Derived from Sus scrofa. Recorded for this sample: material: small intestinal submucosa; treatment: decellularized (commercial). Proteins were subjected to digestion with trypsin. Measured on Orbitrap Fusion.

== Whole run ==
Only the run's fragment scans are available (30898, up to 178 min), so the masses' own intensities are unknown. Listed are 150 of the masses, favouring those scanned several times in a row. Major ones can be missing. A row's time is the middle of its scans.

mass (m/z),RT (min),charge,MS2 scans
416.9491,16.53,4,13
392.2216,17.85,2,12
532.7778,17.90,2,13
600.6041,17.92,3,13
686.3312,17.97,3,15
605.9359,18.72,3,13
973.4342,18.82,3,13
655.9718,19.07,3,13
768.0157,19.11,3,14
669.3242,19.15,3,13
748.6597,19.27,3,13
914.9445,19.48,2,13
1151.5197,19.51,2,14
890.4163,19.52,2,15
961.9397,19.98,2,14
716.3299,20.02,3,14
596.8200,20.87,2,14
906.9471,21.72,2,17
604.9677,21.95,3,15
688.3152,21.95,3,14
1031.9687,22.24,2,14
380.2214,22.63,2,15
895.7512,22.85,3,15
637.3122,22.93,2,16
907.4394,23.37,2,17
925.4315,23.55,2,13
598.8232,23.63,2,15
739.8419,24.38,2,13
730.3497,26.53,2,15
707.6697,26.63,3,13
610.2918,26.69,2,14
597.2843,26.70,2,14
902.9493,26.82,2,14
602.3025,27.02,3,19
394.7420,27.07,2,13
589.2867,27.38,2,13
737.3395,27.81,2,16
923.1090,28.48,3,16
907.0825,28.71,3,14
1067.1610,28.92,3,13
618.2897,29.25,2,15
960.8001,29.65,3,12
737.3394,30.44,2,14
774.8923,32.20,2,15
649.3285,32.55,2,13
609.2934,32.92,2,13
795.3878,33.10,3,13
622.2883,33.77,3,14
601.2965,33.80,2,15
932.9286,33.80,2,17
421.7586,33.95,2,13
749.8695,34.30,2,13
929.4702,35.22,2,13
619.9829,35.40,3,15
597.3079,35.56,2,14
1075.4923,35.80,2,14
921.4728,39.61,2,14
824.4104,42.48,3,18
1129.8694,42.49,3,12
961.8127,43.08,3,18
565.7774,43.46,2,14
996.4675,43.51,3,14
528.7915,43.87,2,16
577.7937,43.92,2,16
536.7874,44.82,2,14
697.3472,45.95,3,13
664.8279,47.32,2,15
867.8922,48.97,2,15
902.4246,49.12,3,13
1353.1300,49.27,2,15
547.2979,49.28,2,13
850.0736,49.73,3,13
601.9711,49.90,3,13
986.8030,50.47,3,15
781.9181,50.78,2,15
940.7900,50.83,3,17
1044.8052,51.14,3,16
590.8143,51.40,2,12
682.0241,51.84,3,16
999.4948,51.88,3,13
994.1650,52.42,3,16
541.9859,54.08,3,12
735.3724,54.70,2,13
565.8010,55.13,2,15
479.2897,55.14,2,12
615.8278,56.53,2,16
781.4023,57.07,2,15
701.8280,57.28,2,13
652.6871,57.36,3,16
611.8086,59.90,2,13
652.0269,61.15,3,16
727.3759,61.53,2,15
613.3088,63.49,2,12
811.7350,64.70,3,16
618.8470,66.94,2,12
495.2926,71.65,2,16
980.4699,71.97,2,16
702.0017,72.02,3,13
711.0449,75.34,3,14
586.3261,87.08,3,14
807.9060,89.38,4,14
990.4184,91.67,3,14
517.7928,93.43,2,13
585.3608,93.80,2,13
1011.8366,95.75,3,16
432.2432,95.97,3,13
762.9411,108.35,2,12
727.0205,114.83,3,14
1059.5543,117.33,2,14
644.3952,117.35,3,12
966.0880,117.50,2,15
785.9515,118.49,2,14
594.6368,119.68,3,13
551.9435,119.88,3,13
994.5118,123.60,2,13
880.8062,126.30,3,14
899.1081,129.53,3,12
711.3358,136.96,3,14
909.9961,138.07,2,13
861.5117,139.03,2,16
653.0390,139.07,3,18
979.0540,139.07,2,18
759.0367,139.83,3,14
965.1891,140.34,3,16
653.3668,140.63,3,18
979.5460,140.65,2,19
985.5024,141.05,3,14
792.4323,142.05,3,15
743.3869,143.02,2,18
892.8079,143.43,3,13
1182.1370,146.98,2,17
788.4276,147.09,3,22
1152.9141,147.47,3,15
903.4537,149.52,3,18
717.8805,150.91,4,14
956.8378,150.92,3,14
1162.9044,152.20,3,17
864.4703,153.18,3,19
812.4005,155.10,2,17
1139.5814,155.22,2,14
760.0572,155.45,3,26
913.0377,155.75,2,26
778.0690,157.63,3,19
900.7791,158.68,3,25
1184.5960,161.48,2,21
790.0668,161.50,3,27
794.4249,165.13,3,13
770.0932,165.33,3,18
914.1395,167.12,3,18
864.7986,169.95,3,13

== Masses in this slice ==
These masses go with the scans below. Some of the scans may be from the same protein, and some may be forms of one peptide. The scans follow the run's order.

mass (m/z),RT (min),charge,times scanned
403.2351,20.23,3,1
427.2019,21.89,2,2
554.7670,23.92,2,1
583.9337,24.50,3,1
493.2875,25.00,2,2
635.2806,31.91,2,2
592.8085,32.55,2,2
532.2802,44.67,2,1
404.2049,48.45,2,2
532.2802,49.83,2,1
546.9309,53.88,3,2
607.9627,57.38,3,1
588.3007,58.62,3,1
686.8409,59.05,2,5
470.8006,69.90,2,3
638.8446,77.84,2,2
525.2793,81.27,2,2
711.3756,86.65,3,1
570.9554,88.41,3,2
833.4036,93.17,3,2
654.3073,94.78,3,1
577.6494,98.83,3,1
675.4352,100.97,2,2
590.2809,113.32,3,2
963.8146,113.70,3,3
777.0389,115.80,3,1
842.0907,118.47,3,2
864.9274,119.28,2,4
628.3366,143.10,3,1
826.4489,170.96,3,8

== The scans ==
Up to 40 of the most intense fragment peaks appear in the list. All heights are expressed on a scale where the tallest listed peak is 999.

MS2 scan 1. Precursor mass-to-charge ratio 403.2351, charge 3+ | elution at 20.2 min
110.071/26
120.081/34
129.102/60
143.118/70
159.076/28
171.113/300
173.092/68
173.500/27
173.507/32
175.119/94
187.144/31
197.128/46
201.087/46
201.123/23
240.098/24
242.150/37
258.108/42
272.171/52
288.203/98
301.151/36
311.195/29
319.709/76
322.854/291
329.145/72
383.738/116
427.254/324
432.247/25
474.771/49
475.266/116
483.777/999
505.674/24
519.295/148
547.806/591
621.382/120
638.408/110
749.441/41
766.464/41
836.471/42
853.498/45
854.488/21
Match: LGAP(+15.99)SGAPLRPR, probability 0.90
Protein: Collagen alpha-1(XVIII) chain (COL18A1, A0A286ZIL9)
Marked peaks: y9²⁺ (483.78); y11²⁺ (547.81); y8²⁺ (427.25); b2 (171.11); y9³⁺ (322.85); y10²⁺ (519.30); y5-NH3 (621.38); y9-NH3²⁺ (475.27); y7²⁺ (383.74); y5 (638.41); y1 (175.12); y5²⁺ (319.71); int. GAP(+15.99)S (329.15); a2 (143.12); int. P(+15.99)S-CO (173.09); y2 (272.17); y9-H2O²⁺ (474.77); int. P(+15.99)S (201.09); y8 (853.50); int. P(+15.99)SG (258.11); y8-NH3 (836.47); y7-NH3 (749.44); y7 (766.46); b3 (242.15); y5-NH3²⁺ (311.20); int. P(+15.99)SG-H2O (240.10)

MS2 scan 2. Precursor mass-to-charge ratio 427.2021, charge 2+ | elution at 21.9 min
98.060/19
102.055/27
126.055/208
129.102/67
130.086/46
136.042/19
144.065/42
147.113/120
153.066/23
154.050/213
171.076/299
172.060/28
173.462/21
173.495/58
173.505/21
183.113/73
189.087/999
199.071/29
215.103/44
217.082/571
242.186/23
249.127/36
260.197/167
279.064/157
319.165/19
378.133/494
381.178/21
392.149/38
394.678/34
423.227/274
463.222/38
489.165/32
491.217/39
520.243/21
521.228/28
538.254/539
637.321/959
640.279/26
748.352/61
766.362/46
Match: SEVDM(+31.99)LK, probability 0.90
Protein: Annexin A2 (ANXA2, P19620)
Marked peaks: a2 (189.09); y5 (637.32); b2 (217.08); y4 (538.25); int. VDM(+31.99) (378.13); y3 (423.23); y2 (260.20); int. DM(+31.99) (279.06); y1 (147.11); y1-H2O (129.10); y6-H2O (748.35); y6 (766.36); y1-NH3 (130.09); int. VD (215.10); int. VDM(+31.99)L (491.22); int. DM(+31.99)L (392.15); b2-H2O (199.07); y4-NH3 (521.23); E immonium (102.06); y2-H2O (242.19); y4-H2O (520.24); y5²⁺ (319.17)

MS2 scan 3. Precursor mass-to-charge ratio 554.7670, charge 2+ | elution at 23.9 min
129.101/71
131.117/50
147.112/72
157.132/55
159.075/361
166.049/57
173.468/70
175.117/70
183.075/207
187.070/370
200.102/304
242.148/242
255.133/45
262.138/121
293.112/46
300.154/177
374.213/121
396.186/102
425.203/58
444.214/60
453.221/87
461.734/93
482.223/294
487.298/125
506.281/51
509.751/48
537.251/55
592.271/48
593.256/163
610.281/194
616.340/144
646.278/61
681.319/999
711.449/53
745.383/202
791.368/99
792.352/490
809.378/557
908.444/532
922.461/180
Match: DALQAQGYDK, probability 0.99
Protein: a variant or close relative of Complement factor B (CFB, Q03710)
Marked peaks: y6 (681.32); y7 (809.38); y7-NH3 (792.35); b2 (187.07); a2 (159.08); y4 (482.22); int. LQ (242.15); y5 (610.28); y8 (922.46); b3 (300.15); y5-NH3 (593.26); y2 (262.14); y7-H2O²⁺ (396.19); y7-H2O (791.37); y8²⁺ (461.73); y8-NH3²⁺ (453.22); y1 (147.11); y1-H2O (129.10); y3 (425.20); y5-H2O (592.27)
Probable co-eluting peptide: AQYEEIAQR, 2+, precursor 554.28. Ions: y1 (175.12); b2 (200.10); y3 (374.21); y4 (487.30); y5 (616.34); y6 (745.38); y7 (908.44)

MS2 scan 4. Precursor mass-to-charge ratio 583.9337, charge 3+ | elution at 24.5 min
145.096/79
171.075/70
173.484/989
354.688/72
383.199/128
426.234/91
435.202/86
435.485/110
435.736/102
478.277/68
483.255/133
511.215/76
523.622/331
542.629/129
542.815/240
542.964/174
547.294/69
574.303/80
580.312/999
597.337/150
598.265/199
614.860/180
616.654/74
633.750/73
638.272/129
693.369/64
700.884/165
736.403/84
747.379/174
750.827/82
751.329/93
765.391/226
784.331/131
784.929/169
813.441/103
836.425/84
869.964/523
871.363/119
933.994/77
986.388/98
Match: LHQVSQADSGEYVC(+58.01)R, probability 0.90
Protein: Basement membrane-specific heparan sulfate proteoglycan core protein (A0A481BCW8)
Marked peaks: y4 (598.27); b7-NH3 (747.38); y6 (784.33); y7 (871.36); y8 (986.39); y3 (435.20); b5-H2O (547.29); b4 (478.28); b6 (693.37)

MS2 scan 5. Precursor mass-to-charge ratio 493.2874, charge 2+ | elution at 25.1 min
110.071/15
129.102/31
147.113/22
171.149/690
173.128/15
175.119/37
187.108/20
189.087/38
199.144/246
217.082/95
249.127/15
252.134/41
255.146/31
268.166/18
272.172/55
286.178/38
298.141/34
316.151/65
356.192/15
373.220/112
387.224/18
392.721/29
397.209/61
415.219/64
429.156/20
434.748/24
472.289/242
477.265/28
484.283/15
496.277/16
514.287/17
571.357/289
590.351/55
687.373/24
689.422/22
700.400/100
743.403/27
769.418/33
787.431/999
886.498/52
Match: VVSEVVTPR, probability 0.99
Protein: Complement factor B (CFB, Q03710)
Marked peaks: y7 (787.43); a2 (171.15); y5 (571.36); b2 (199.14); y4 (472.29); y3 (373.22); y6 (700.40); int. SE (217.08); int. VSE (316.15); b4 (415.22); b4-H2O (397.21); y2 (272.17); y8 (886.50); b3 (286.18); int. SE-CO (189.09); y1 (175.12); int. VSE-H2O (298.14); y7-H2O (769.42); y2-NH3 (255.15); y8-H2O²⁺ (434.75); int. VS (187.11); a4 (387.22); b3-H2O (268.17); b5 (514.29); b5-H2O (496.28); y3-NH3 (356.19); precursor-H2O²⁺ (484.28)

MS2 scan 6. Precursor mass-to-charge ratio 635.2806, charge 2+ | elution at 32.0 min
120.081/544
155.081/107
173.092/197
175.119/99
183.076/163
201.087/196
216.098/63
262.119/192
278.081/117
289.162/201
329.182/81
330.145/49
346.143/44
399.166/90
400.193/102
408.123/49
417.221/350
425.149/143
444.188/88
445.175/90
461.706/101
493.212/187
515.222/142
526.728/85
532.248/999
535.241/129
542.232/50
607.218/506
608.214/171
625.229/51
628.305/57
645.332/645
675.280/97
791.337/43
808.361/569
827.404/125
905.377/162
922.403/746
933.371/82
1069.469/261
Match: EAFNM(+31.99)IDQNR, probability 0.90
Protein: Myosin regulatory light polypeptide 9 (MYL9, P29269)
Marked peaks: y4 (532.25); y7 (922.40); y5 (645.33); y6 (808.36); F immonium (120.08); b5-H2O (607.22); y3 (417.22); y8 (1069.47); y2 (289.16); a2 (173.09); b2 (201.09); int. FN (262.12); b2-H2O (183.08); y7-NH3 (905.38); int. FNM(+31.99) (425.15); y4-NH3 (515.22); y8²⁺ (535.24); int. NM(+31.99) (278.08); y3-NH3 (400.19); y7²⁺ (461.71); y1 (175.12); b4-NH3 (445.18); b4-H2O (444.19); y8-NH3²⁺ (526.73); y5-NH3 (628.31); b5 (625.23); b3-H2O (330.15); y6-NH3 (791.34)

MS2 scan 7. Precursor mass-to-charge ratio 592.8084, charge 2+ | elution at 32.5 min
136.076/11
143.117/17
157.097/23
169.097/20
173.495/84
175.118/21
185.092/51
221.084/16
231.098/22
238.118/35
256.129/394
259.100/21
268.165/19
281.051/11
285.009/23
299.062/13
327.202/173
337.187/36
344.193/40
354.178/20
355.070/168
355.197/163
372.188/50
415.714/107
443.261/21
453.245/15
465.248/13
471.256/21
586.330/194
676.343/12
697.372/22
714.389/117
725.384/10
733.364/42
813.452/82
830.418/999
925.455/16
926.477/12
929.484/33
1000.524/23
Match: SPAVPGGAM(+15.99)P(+15.99)IR, probability 0.70 or another sequence or form, probability 0.30
Protein: Basement membrane-specific heparan sulfate proteoglycan core protein (A0A481BCW8), if the peptide is right
Marked peaks: y8 (830.42); b3 (256.13); a4 (327.20); b4 (355.20); y8²⁺ (415.71); b2 (185.09); y7 (733.36); b4-H2O (337.19); b3-H2O (238.12); y9 (929.48); a2 (157.10); y10 (1000.52); y1 (175.12); int. PA (169.10); int. PAV (268.17); y9²⁺ (465.25); y6 (676.34)

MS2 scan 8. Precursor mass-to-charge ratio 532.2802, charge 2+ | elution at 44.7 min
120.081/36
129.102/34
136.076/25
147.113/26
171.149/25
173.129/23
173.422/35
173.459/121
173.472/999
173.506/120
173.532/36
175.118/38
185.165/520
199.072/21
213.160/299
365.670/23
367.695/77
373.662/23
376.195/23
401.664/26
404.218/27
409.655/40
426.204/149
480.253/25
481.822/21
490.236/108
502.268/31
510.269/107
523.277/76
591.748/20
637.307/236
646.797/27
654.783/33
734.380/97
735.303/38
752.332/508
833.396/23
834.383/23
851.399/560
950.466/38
Match: LVVN(+0.98)FNSNR, probability 0.99
Protein: Protein-glutamine gamma-glutamyltransferase 2 (TGM2, A0A8D0VPR5)
Marked peaks: y7 (851.40); a2 (185.17); y6 (752.33); b2 (213.16); y5 (637.31); y7²⁺ (426.20); y4 (490.24); precursor-H2O²⁺ (523.28); y8 (950.47); y6-NH3 (735.30); y1 (175.12); F immonium (120.08); y7-NH3 (834.38); y7-H2O (833.40); y3 (376.20)

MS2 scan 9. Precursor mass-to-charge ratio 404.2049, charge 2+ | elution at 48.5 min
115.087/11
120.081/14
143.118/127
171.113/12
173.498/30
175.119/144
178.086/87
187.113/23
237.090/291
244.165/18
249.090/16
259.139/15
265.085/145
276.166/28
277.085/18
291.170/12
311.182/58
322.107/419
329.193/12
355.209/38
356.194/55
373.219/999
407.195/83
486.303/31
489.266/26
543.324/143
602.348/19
Match: C(+47.98)LGIPTR, probability 0.85 or another sequence or form, probability 0.15
Protein: Protein-glutamine gamma-glutamyltransferase 2 (TGM2, A0A8D0VPR5)
Marked peaks: y3 (373.22); b3 (322.11); a2 (237.09); b2 (265.09); y1 (175.12); y5 (543.32); int. LG-CO (143.12); y3-NH3 (356.19); y3-H2O (355.21); y4 (486.30); y2 (276.17); y2-NH3 (259.14); int. LG (171.11)

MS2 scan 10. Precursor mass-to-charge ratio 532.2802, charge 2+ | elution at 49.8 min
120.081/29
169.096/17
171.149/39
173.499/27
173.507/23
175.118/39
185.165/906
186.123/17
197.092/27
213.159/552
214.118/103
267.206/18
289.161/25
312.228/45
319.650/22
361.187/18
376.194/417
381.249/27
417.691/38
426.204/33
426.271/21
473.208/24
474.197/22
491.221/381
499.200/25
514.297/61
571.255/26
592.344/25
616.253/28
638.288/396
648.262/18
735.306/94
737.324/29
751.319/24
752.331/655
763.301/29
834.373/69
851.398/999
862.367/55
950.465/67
Same precursor as scan 8, but 5 min later. A modification may sit on another residue here, which would move the fragments between the two sites. Shared peaks include that scan's b2, y1, y3, y6, y7, y7²⁺ and y8.
Match: LVVNFN(+0.98)SNR, probability 0.99
Protein: Protein-glutamine gamma-glutamyltransferase 2 (TGM2, A0A8D0VPR5)
Marked peaks: y7 (851.40); a2 (185.17); y6 (752.33); b2 (213.16); y3 (376.19); y5 (638.29); y4 (491.22); int. VN (214.12); y6-NH3 (735.31); y7-NH3 (834.37); y8 (950.47); b3 (312.23); y1 (175.12); y7-NH3²⁺ (417.69); y7²⁺ (426.20); F immonium (120.08); y2 (289.16); y4-H2O (473.21); y5²⁺ (319.65); y4-NH3 (474.20); b4 (426.27); int. VNF (361.19); int. VN-CO (186.12)

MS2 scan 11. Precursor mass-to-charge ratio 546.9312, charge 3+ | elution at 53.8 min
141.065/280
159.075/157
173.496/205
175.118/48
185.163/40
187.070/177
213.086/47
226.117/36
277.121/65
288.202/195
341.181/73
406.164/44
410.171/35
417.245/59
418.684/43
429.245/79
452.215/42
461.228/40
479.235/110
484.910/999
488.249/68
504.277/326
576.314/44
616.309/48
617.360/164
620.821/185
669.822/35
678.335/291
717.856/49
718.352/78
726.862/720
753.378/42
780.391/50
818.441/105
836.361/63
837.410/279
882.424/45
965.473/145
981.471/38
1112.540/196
Match: ADPDKFQGM(+31.99)ISELR, probability 0.90
Protein: Collagen alpha-1(XVIII) chain (COL18A1, A0A286ZIL9)
Marked peaks: y12³⁺ (484.91); y12²⁺ (726.86); y4 (504.28); y11²⁺ (678.34); y7 (837.41); y9 (1112.54); y2 (288.20); y10²⁺ (620.82); b2 (187.07); y5 (617.36); a2 (159.08); y8 (965.47); y12-NH3²⁺ (718.35); int. PDK (341.18); int. PDKF (488.25); int. M(+31.99)I (277.12); y3 (417.25); y6 (780.39); y12-H2O²⁺ (717.86); y1 (175.12); int. PDKFQ (616.31); int. DP (213.09); y11-NH3²⁺ (669.82)

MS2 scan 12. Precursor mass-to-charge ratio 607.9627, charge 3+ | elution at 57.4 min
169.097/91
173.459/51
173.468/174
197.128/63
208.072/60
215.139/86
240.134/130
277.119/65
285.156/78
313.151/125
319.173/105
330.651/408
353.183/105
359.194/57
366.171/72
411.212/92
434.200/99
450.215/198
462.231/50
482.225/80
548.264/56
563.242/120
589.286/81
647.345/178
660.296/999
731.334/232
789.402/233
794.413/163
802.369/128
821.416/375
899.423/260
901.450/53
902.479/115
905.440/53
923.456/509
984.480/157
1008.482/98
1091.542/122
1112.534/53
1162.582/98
Match: KEM(+31.99)LLFEPAAPEDSGR, probability 0.85 or another sequence or form, probability 0.15
Protein: Basement membrane-specific heparan sulfate proteoglycan core protein (A0A481BCW8)
Marked peaks: y6 (660.30); b7 (923.46); y6²⁺ (330.65); y9 (899.42); y7 (731.33); y9²⁺ (450.22); b5 (647.35); b6 (794.41); b2-H2O (240.13); y8 (802.37); b9 (1091.54); y5 (563.24); y3 (319.17); y4 (434.20); b10 (1162.58); int. PA (169.10); y7²⁺ (366.17); int. FE (277.12); b7-H2O (905.44); b7²⁺ (462.23)

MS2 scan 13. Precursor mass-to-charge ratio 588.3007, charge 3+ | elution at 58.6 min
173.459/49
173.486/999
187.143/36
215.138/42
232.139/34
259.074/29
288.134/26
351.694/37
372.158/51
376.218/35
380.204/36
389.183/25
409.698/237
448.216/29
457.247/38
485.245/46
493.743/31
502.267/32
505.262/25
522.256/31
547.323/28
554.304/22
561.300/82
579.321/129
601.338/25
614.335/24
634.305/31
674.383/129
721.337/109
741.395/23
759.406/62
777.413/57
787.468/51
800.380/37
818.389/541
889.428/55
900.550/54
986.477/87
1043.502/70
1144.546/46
Match: LTFSAVTGPAPSEEAGTK, probability 0.99
Protein: Protein-glutamine gamma-glutamyltransferase 2 (TGM2, A0A8D0VPR5)
Marked peaks: y8 (818.39); y8²⁺ (409.70); y7 (721.34); y10 (986.48); y11 (1043.50); b8-H2O (759.41); b8 (777.41); y9 (889.43); y12 (1144.55); b2 (215.14); y8-H2O (800.38); a2 (187.14); y4 (376.22); b5-H2O (502.27); y6 (634.31); y11²⁺ (522.26); y10²⁺ (493.74); y5 (505.26); b6-H2O (601.34)
Probable co-eluting peptide: QM(+15.99)LIIITDGR, 2+, precursor 588.33. Ions: y2 (232.14); b3 (389.18); y4 (448.22); y5 (561.30); y6 (674.38); y7 (787.47); y8 (900.55)

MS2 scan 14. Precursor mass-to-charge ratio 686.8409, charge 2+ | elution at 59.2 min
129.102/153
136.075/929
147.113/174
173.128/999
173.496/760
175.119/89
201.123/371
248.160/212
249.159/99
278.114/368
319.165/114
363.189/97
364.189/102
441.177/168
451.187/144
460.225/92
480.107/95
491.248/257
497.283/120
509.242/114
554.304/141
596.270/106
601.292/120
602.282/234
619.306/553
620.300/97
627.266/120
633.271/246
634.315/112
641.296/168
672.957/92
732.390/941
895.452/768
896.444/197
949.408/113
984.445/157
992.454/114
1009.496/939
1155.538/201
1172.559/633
Match: SLYNYIQQDTK, probability 0.99
Protein: Annexin A2 (ANXA2, P19620)
Marked peaks: a2 (173.13); y6 (732.39); y8 (1009.50); Y immonium (136.08); y7 (895.45); y9 (1172.56); y5 (619.31); b2 (201.12); int. YN (278.11); y4 (491.25); y5-NH3 (602.28); y2 (248.16); y9-NH3 (1155.54); y1 (147.11); int. YNY (441.18); b5 (641.30); y1-H2O (129.10); y5-H2O (601.29); y10-H2O²⁺ (634.32); b3 (364.19); y3 (363.19); b4-H2O (460.23)

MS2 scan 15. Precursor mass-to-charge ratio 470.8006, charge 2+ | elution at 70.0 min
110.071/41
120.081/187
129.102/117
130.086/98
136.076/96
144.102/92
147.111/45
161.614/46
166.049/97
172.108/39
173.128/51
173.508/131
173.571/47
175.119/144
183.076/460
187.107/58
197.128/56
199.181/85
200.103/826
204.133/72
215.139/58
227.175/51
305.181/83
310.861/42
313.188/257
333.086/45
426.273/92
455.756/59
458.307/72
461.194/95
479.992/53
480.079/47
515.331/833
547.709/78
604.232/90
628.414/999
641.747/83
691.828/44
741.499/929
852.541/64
Match: AQILGGILR, probability 0.99
Protein: Basement membrane-specific heparan sulfate proteoglycan core protein (A0A481BCW8)
Marked peaks: y6 (628.41); y7 (741.50); y5 (515.33); b2 (200.10); b2-NH3 (183.08); b3 (313.19); y1 (175.12); b4 (426.27); int. IL-CO (199.18); y4 (458.31); y8-NH3 (852.54); int. IL (227.18); a2 (172.11)

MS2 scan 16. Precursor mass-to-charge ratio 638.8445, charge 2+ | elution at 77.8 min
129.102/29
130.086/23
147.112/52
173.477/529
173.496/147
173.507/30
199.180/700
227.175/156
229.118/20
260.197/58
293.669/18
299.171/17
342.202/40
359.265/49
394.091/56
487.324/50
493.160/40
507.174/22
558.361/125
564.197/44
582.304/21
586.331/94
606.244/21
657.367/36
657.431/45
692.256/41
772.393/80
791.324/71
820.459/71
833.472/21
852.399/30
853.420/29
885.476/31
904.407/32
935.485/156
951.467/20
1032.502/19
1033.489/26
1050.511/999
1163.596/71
Match: LIDDM(+31.99)VAQVLK, probability 0.90
Protein: Isocitrate dehydrogenase [NADP], mitochondrial (IDH2, P33198)
Marked peaks: y9 (1050.51); a2 (199.18); b2 (227.18); y8 (935.49); y5 (558.36); y10 (1163.60); y7 (820.46); y2 (260.20); int. DDM(+31.99) (394.09); y1 (147.11); y4 (487.32); y3 (359.27); y6 (657.43); int. DDM(+31.99)V (493.16); b3 (342.20); y1-H2O (129.10); y9-NH3 (1033.49); y1-NH3 (130.09); int. IDDM(+31.99) (507.17); y10²⁺ (582.30); int. ID (229.12); y9-H2O (1032.50); int. VAQ (299.17)

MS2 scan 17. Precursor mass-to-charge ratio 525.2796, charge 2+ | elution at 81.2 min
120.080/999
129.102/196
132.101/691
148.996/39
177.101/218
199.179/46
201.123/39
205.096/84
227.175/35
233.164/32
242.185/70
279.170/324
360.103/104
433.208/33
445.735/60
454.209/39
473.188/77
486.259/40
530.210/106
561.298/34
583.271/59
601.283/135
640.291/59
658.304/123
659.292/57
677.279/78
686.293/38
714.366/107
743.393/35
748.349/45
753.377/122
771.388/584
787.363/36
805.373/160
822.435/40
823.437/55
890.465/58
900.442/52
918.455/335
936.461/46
Match: LKDEDLGFL, probability 0.99
Protein: Complement factor B (CFB, Q03710)
Marked peaks: F immonium (120.08); y1 (132.10); b7 (771.39); b8 (918.46); y2 (279.17); int. GF-CO (177.10); b5 (601.28); b7-H2O (753.38); b6 (714.37); int. DED (360.10); int. GF (205.10); int. DEDL (473.19); b2 (242.19); b5-H2O (583.27); a8 (890.47); b8-H2O (900.44); y8 (936.46); b4 (486.26); a7 (743.39); int. DLGF (433.21)

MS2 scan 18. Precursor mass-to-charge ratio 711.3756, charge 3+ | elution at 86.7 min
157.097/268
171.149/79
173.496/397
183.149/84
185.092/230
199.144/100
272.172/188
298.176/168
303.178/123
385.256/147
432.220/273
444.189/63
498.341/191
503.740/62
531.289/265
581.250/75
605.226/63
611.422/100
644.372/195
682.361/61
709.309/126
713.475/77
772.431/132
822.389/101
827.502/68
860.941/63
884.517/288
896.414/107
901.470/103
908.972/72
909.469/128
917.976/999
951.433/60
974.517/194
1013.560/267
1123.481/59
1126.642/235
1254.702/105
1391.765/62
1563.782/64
Match: SPLPW(+31.99)QHQLEGDTLIIPR, probability 0.85 or another sequence or form, probability 0.15
Protein: Basement membrane-specific heparan sulfate proteoglycan core protein (A0A481BCW8)
Marked peaks: y15²⁺ (917.98); y8 (884.52); a2 (157.10); y9 (1013.56); y10 (1126.64); b2 (185.09); y16²⁺ (974.52); y4 (498.34); y2 (272.17); b3 (298.18); y3 (385.26); y15-NH3²⁺ (909.47); int. PW(+31.99)QHQ (709.31); y11 (1254.70); int. PW(+31.99)QHQL (822.39); y5 (611.42); int. PW(+31.99)QH (581.25); y15-H2O²⁺ (908.97); y7 (827.50); y14-NH3²⁺ (860.94); int. PW(+31.99)Q (444.19); y12 (1391.77); b8²⁺ (503.74); y17³⁺ (682.36)

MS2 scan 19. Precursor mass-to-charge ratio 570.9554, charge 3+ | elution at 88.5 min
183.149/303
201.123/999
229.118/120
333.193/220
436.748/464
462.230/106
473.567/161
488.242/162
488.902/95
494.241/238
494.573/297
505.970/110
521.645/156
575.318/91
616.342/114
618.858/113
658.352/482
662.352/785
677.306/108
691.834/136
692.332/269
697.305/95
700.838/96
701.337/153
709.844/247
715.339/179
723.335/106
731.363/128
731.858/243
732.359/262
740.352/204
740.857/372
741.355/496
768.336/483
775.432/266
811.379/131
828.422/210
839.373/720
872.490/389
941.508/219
Match: C(+58.01)LIHDGAAPISLEWK, probability 0.99
Protein: Basement membrane-specific heparan sulfate proteoglycan core protein (A0A481BCW8)
Marked peaks: y5 (662.35); b8 (839.37); b7 (768.34); y7²⁺ (436.75); y7 (872.49); y6 (775.43); y2 (333.19); a8 (811.38); b6 (697.31); y4 (575.32)

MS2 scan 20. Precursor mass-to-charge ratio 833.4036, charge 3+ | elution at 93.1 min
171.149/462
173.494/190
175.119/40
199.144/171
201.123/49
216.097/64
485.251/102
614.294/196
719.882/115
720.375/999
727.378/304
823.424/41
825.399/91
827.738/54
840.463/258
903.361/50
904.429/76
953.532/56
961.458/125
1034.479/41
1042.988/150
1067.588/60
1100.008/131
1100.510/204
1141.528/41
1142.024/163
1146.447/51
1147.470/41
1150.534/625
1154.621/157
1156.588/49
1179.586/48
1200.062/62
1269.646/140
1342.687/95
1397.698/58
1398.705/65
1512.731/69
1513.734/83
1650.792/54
Match: VVTNYNSAHDQN(+0.98)SNLLIEYFR, probability 0.98
Protein: Protein-glutamine gamma-glutamyltransferase 2 (TGM2, A0A8D0VPR5)
Marked peaks: y19²⁺ (1150.53); a2 (171.15); y5 (727.38); y6 (840.46); y18²⁺ 13C (1100.51); y4 (614.29); b2 (199.14); y19-NH3²⁺ (1142.02); y9 (1154.62); y17²⁺ (1042.99); y10 (1269.65); y18²⁺ (1100.01); y16²⁺ (961.46); y3 (485.25); y13²⁺ (825.40); y12 13C (1513.73); y15²⁺ (904.43); y12 (1512.73); y11 13C (1398.71); int. TN (216.10); y20²⁺ (1200.06); y8 (1067.59); y11 (1397.70); int. VT (201.12); y17-NH3²⁺ (1034.48); y19-H2O²⁺ (1141.53); y1 (175.12)

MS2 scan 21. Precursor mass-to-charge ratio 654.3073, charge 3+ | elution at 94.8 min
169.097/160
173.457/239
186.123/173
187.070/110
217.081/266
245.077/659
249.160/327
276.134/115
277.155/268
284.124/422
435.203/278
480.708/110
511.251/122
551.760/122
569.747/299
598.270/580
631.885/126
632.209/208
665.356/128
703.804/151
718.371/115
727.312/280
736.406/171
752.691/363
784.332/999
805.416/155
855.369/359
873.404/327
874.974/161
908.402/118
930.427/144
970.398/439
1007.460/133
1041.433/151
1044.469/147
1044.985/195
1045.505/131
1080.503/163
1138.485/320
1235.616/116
Match: LYIFQASPADAGEYVC(+58.01)R, probability 0.99
Protein: Basement membrane-specific heparan sulfate proteoglycan core protein (A0A481BCW8)
Marked peaks: y6 (784.33); y4 (598.27); y8 (970.40); int. PAD (284.12); y7 (855.37); a2 (249.16); y10 (1138.49); y10²⁺ (569.75); y5 (727.31); y3 (435.20); b2 (277.16); b6 (736.41); int. PA (169.10); y13-H2O²⁺ (703.80); y9 (1041.43); int. FQ (276.13); int. AD (187.07)

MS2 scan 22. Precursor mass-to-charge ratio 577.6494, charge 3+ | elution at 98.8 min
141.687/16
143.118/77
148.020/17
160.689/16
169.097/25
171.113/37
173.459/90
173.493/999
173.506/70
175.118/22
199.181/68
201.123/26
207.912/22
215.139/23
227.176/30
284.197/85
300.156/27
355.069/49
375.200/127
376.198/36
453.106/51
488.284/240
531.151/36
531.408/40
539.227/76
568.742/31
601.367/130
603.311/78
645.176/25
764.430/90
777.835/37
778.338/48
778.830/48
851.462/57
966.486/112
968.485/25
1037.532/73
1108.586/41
Match: GLLIEPAAN(+0.98)SYLLAER, probability 0.99
Protein: Protein-glutamine gamma-glutamyltransferase 2 (TGM2, A0A8D0VPR5)
Marked peaks: y4 (488.28); y5 (601.37); y3 (375.20); y8 (966.49); y6 (764.43); b3 (284.20); y11²⁺ (603.31); a2 (143.12); y9 (1037.53); y7 (851.46); b2 (171.11); y1 (175.12)

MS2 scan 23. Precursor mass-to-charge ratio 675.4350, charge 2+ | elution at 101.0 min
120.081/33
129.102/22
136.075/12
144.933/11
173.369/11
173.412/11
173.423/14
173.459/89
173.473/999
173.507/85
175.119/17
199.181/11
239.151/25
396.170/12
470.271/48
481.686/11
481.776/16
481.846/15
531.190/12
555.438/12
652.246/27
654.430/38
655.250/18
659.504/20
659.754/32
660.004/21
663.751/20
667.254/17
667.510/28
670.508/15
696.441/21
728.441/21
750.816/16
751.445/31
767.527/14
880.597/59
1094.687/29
Match: VRVDLLPLLVGR, probability 0.90
Protein: Protein-glutamine gamma-glutamyltransferase 2 (TGM2, A0A8D0VPR5)
Marked peaks: y8 (880.60); b4 (470.27); y6 (654.43); y10 (1094.69); b2-NH3 (239.15); b6 (696.44); y1 (175.12)

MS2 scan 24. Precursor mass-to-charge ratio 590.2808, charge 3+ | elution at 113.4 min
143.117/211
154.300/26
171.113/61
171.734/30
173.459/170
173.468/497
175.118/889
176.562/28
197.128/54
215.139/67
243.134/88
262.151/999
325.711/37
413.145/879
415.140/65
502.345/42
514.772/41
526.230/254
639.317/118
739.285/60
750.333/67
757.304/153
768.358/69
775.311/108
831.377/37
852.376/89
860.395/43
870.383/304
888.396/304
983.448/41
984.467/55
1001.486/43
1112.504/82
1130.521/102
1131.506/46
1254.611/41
Match: GLGTDEDSLIEIIC(+47.98)SR, probability 0.90
Protein: Annexin A2 (ANXA2, P19620)
Marked peaks: y2 (262.15); y1 (175.12); y3 (413.15); b9-H2O (870.38); b9 (888.40); y4 (526.23); a2 (143.12); b8-H2O (757.30); y5 (639.32); b8 (775.31); b11 (1130.52); int. IE (243.13); b11-H2O (1112.50); y6 (768.36); int. IE-CO (215.14); b2 (171.11); b10 (1001.49); a9 (860.40)

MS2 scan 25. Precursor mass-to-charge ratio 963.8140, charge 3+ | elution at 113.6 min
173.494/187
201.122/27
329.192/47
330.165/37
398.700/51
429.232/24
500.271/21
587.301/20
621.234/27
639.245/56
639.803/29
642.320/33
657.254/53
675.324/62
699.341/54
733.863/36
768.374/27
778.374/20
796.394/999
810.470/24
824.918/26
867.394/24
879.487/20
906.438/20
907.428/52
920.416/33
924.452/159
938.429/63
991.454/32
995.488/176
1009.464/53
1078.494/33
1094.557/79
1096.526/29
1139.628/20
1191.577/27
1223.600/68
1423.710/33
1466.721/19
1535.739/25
Match: ATFSSM(+31.99)PLAASISAVSLEVAQPGPSEGPR, probability 0.35 or another sequence or form, probability 0.65
Protein: Basement membrane-specific heparan sulfate proteoglycan core protein (A0A481BCW8), if the peptide is right
Marked peaks: y8 (796.39); y10 (995.49); y9 (924.45); y11 (1094.56); y12 (1223.60); b9 (938.43); b6-H2O (639.25); y7 (699.34); b10 (1009.46); b6 (657.25); y9-NH3 (907.43); y8²⁺ (398.70); y3 (329.19); int. SLE (330.17); y14 (1423.71); y6 (642.32); b11-H2O (1078.49); b9-H2O (920.42); b10-H2O (991.45); int. SI (201.12); b12-H2O (1191.58); b16-H2O (1535.74); int. VSLE (429.23); b8 (867.39); y9-H2O (906.44); b15 (1466.72)

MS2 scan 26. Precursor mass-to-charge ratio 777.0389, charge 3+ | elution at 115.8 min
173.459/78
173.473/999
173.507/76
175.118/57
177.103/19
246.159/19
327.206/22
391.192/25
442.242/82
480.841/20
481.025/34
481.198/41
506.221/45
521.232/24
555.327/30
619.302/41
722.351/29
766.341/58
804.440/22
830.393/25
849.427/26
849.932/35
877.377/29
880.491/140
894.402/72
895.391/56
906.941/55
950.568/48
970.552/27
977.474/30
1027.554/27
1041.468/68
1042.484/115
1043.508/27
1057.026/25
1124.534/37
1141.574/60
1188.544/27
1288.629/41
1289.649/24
Match: LKDVDNLEDVFFQM(+15.99)LDESR, probability 0.90
Protein: Complement factor B (CFB, Q03710)
Marked peaks: y7 (894.40); y8 (1041.47); b10 (1141.57); y6 (766.34); y1 (175.12); y4 (506.22); y5 (619.30); b11 (1288.63); b10-NH3 (1124.53); y8-CH4SO (977.47); y7-NH3 (877.38); y9 (1188.54); y3 (391.19); y8²⁺ (521.23)

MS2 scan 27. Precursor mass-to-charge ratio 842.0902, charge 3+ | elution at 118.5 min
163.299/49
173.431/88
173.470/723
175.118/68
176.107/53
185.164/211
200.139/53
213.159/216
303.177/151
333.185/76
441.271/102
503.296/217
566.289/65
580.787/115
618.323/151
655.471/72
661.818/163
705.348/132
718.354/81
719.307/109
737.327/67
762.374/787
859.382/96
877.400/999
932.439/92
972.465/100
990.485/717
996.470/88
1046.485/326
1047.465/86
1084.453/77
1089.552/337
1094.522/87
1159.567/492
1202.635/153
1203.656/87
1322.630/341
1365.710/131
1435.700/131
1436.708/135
Match: IVLDPSGSM(+31.99)NIYLVLDGSDSIGAR, probability 0.85 or another sequence or form, probability 0.15
Protein: Complement factor B (CFB, Q03710)
Marked peaks: y9 (877.40); y8 (762.37); y10 (990.49); b11 (1159.57); b12 (1322.63); y11 (1089.55); b10 (1046.49); y5 (503.30); b2 (213.16); a2 (185.16); y12 (1202.64); y6 (618.32); y3 (303.18); y7 (705.35); y13 (1365.71); b4 (441.27); y10-H2O (972.47); y9-H2O (859.38); b9 (932.44); y1 (175.12)

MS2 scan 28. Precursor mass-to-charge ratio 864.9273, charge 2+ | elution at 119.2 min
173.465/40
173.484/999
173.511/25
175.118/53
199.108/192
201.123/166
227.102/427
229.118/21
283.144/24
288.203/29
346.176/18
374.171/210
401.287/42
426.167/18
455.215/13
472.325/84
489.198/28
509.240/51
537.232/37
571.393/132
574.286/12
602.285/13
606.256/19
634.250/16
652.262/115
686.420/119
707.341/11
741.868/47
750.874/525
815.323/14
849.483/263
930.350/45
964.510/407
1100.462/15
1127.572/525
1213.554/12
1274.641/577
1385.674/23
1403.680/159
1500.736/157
Match: DIPEFYDYDVALIR, probability 0.99
Protein: Complement factor B (CFB, Q03710)
Marked peaks: y10 (1274.64); y9 (1127.57); y12²⁺ (750.87); int. PE (227.10); y8 (964.51); y7 (849.48); int. PEF (374.17); int. PE-CO (199.11); a2 (201.12); y11 (1403.68); y12 (1500.74); y5 (571.39); y6 (686.42); int. PEFYD (652.26); y4 (472.33); y1 (175.12); y12-H2O²⁺ (741.87); y3 (401.29); int. PEFY (537.23); y2 (288.20); y11-H2O (1385.67); b2 (229.12); int. FYD (426.17); int. PEFYDY (815.32); b4 (455.22); b5 (602.29); a5 (574.29)

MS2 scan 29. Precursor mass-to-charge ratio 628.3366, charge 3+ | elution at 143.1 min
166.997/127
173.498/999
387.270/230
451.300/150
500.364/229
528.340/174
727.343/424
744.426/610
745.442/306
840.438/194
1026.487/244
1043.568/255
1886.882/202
Match: EH(+15.99)LLM(+15.99)ALADLDELLVR, probability 0.35 or another sequence or form, probability 0.65
Protein: Basement membrane-specific heparan sulfate proteoglycan core protein (A0A481BCW8), if the peptide is right
Marked peaks: y6 (744.43); b6 (727.34); y9 (1043.57); b9 (1026.49); y3 (387.27); y4 (500.36); b7 (840.44)

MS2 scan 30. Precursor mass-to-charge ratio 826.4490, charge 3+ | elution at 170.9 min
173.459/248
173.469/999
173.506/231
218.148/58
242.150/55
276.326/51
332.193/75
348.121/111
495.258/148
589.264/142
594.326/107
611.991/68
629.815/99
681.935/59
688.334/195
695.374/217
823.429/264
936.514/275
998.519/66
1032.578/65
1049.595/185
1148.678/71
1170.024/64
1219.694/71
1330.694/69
Match: AEM(+15.99)LQVLQSLEAVLIQTVYNAK, probability 0.99
Protein: Basement membrane-specific heparan sulfate proteoglycan core protein (A0A481BCW8)
Marked peaks: y8 (936.51); y7 (823.43); y6 (695.37); b6 (688.33); y9 (1049.60); y4 (495.26); b5 (589.26); b3 (348.12); y5 (594.33); y3 (332.19); y11 (1219.69); y10 (1148.68); y9-NH3 (1032.58); y2 (218.15); int. LQ (242.15)

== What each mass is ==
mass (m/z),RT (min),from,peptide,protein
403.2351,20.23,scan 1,LGAP(+15.99)SGAPLRPR,COL18A1
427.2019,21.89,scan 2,SEVDM(+31.99)LK,ANXA2
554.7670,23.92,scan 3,DALQAQGYDK,a variant or close relative of CFB
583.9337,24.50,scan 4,LHQVSQADSGEYVC(+58.01)R,Basement membrane-specific heparan sulfate proteoglycan core protein (A0A481BCW8)
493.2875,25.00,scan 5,VVSEVVTPR,CFB
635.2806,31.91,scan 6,EAFNM(+31.99)IDQNR,MYL9
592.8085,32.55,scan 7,SPAVPGGAM(+15.99)P(+15.99)IR (uncertain),"Basement membrane-specific heparan sulfate proteoglycan core protein (A0A481BCW8), if the peptide is right"
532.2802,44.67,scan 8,LVVN(+0.98)FNSNR,TGM2
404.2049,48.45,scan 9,C(+47.98)LGIPTR,TGM2
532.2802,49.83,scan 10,LVVNFN(+0.98)SNR,TGM2
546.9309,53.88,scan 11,ADPDKFQGM(+31.99)ISELR,COL18A1
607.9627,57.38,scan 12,KEM(+31.99)LLFEPAAPEDSGR,Basement membrane-specific heparan sulfate proteoglycan core protein (A0A481BCW8)
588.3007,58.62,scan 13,LTFSAVTGPAPSEEAGTK,TGM2
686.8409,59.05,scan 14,SLYNYIQQDTK,ANXA2
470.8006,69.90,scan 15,AQILGGILR,Basement membrane-specific heparan sulfate proteoglycan core protein (A0A481BCW8)
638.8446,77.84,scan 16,LIDDM(+31.99)VAQVLK,IDH2
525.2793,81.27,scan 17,LKDEDLGFL,CFB
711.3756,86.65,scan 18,SPLPW(+31.99)QHQLEGDTLIIPR,Basement membrane-specific heparan sulfate proteoglycan core protein (A0A481BCW8)
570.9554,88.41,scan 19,C(+58.01)LIHDGAAPISLEWK,Basement membrane-specific heparan sulfate proteoglycan core protein (A0A481BCW8)
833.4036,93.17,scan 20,VVTNYNSAHDQN(+0.98)SNLLIEYFR,TGM2
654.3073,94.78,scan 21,LYIFQASPADAGEYVC(+58.01)R,Basement membrane-specific heparan sulfate proteoglycan core protein (A0A481BCW8)
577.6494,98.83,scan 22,GLLIEPAAN(+0.98)SYLLAER,TGM2
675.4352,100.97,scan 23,VRVDLLPLLVGR,TGM2
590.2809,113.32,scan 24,GLGTDEDSLIEIIC(+47.98)SR,ANXA2
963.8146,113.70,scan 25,ATFSSM(+31.99)PLAASISAVSLEVAQPGPSEGPR (only a guess),"Basement membrane-specific heparan sulfate proteoglycan core protein (A0A481BCW8), if the peptide is right"
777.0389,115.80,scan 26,LKDVDNLEDVFFQM(+15.99)LDESR,CFB
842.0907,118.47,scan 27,IVLDPSGSM(+31.99)NIYLVLDGSDSIGAR,CFB
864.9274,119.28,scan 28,DIPEFYDYDVALIR,CFB
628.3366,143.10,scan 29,EH(+15.99)LLM(+15.99)ALADLDELLVR (only a guess),"Basement membrane-specific heparan sulfate proteoglycan core protein (A0A481BCW8), if the peptide is right"
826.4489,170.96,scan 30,AEM(+15.99)LQVLQSLEAVLIQTVYNAK,Basement membrane-specific heparan sulfate proteoglycan core protein (A0A481BCW8)

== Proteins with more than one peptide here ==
- Scans 1 and 11: 2 peptides of Collagen alpha-1(XVIII) chain (COL18A1, A0A286ZIL9). These scans cover residues 636-649 and 691-702 of its 1755 residues.
- Scans 2, 14 and 24: 3 peptides of Annexin A2 (ANXA2, P19620). These scans cover residues 120-135, 296-302 and 314-324 of its 339 residues.
- Scans 3, 5, 17, 26, 27 and 28: 6 peptides of Complement factor B (CFB, Q03710) or of its close relatives.
- Scans 4, 12, 15, 18, 19, 21 and 30: 7 peptides of Basement membrane-specific heparan sulfate proteoglycan core protein (A0A481BCW8). These scans cover residues 683-704, 1915-1923, 2310-2326, 2991-3005, 3056-3070, 3262-3279 and 3359-3374 of its 4403 residues. Scans 7, 25 and 29 may belong here too.
- Scans 8, 9, 10, 13, 20, 22 and 23: 6 peptides of Protein-glutamine gamma-glutamyltransferase 2 (TGM2, A0A8D0VPR5). These scans cover residues 66-83, 299-326, 574-589, 659-670 and 673-681 of its 696 residues.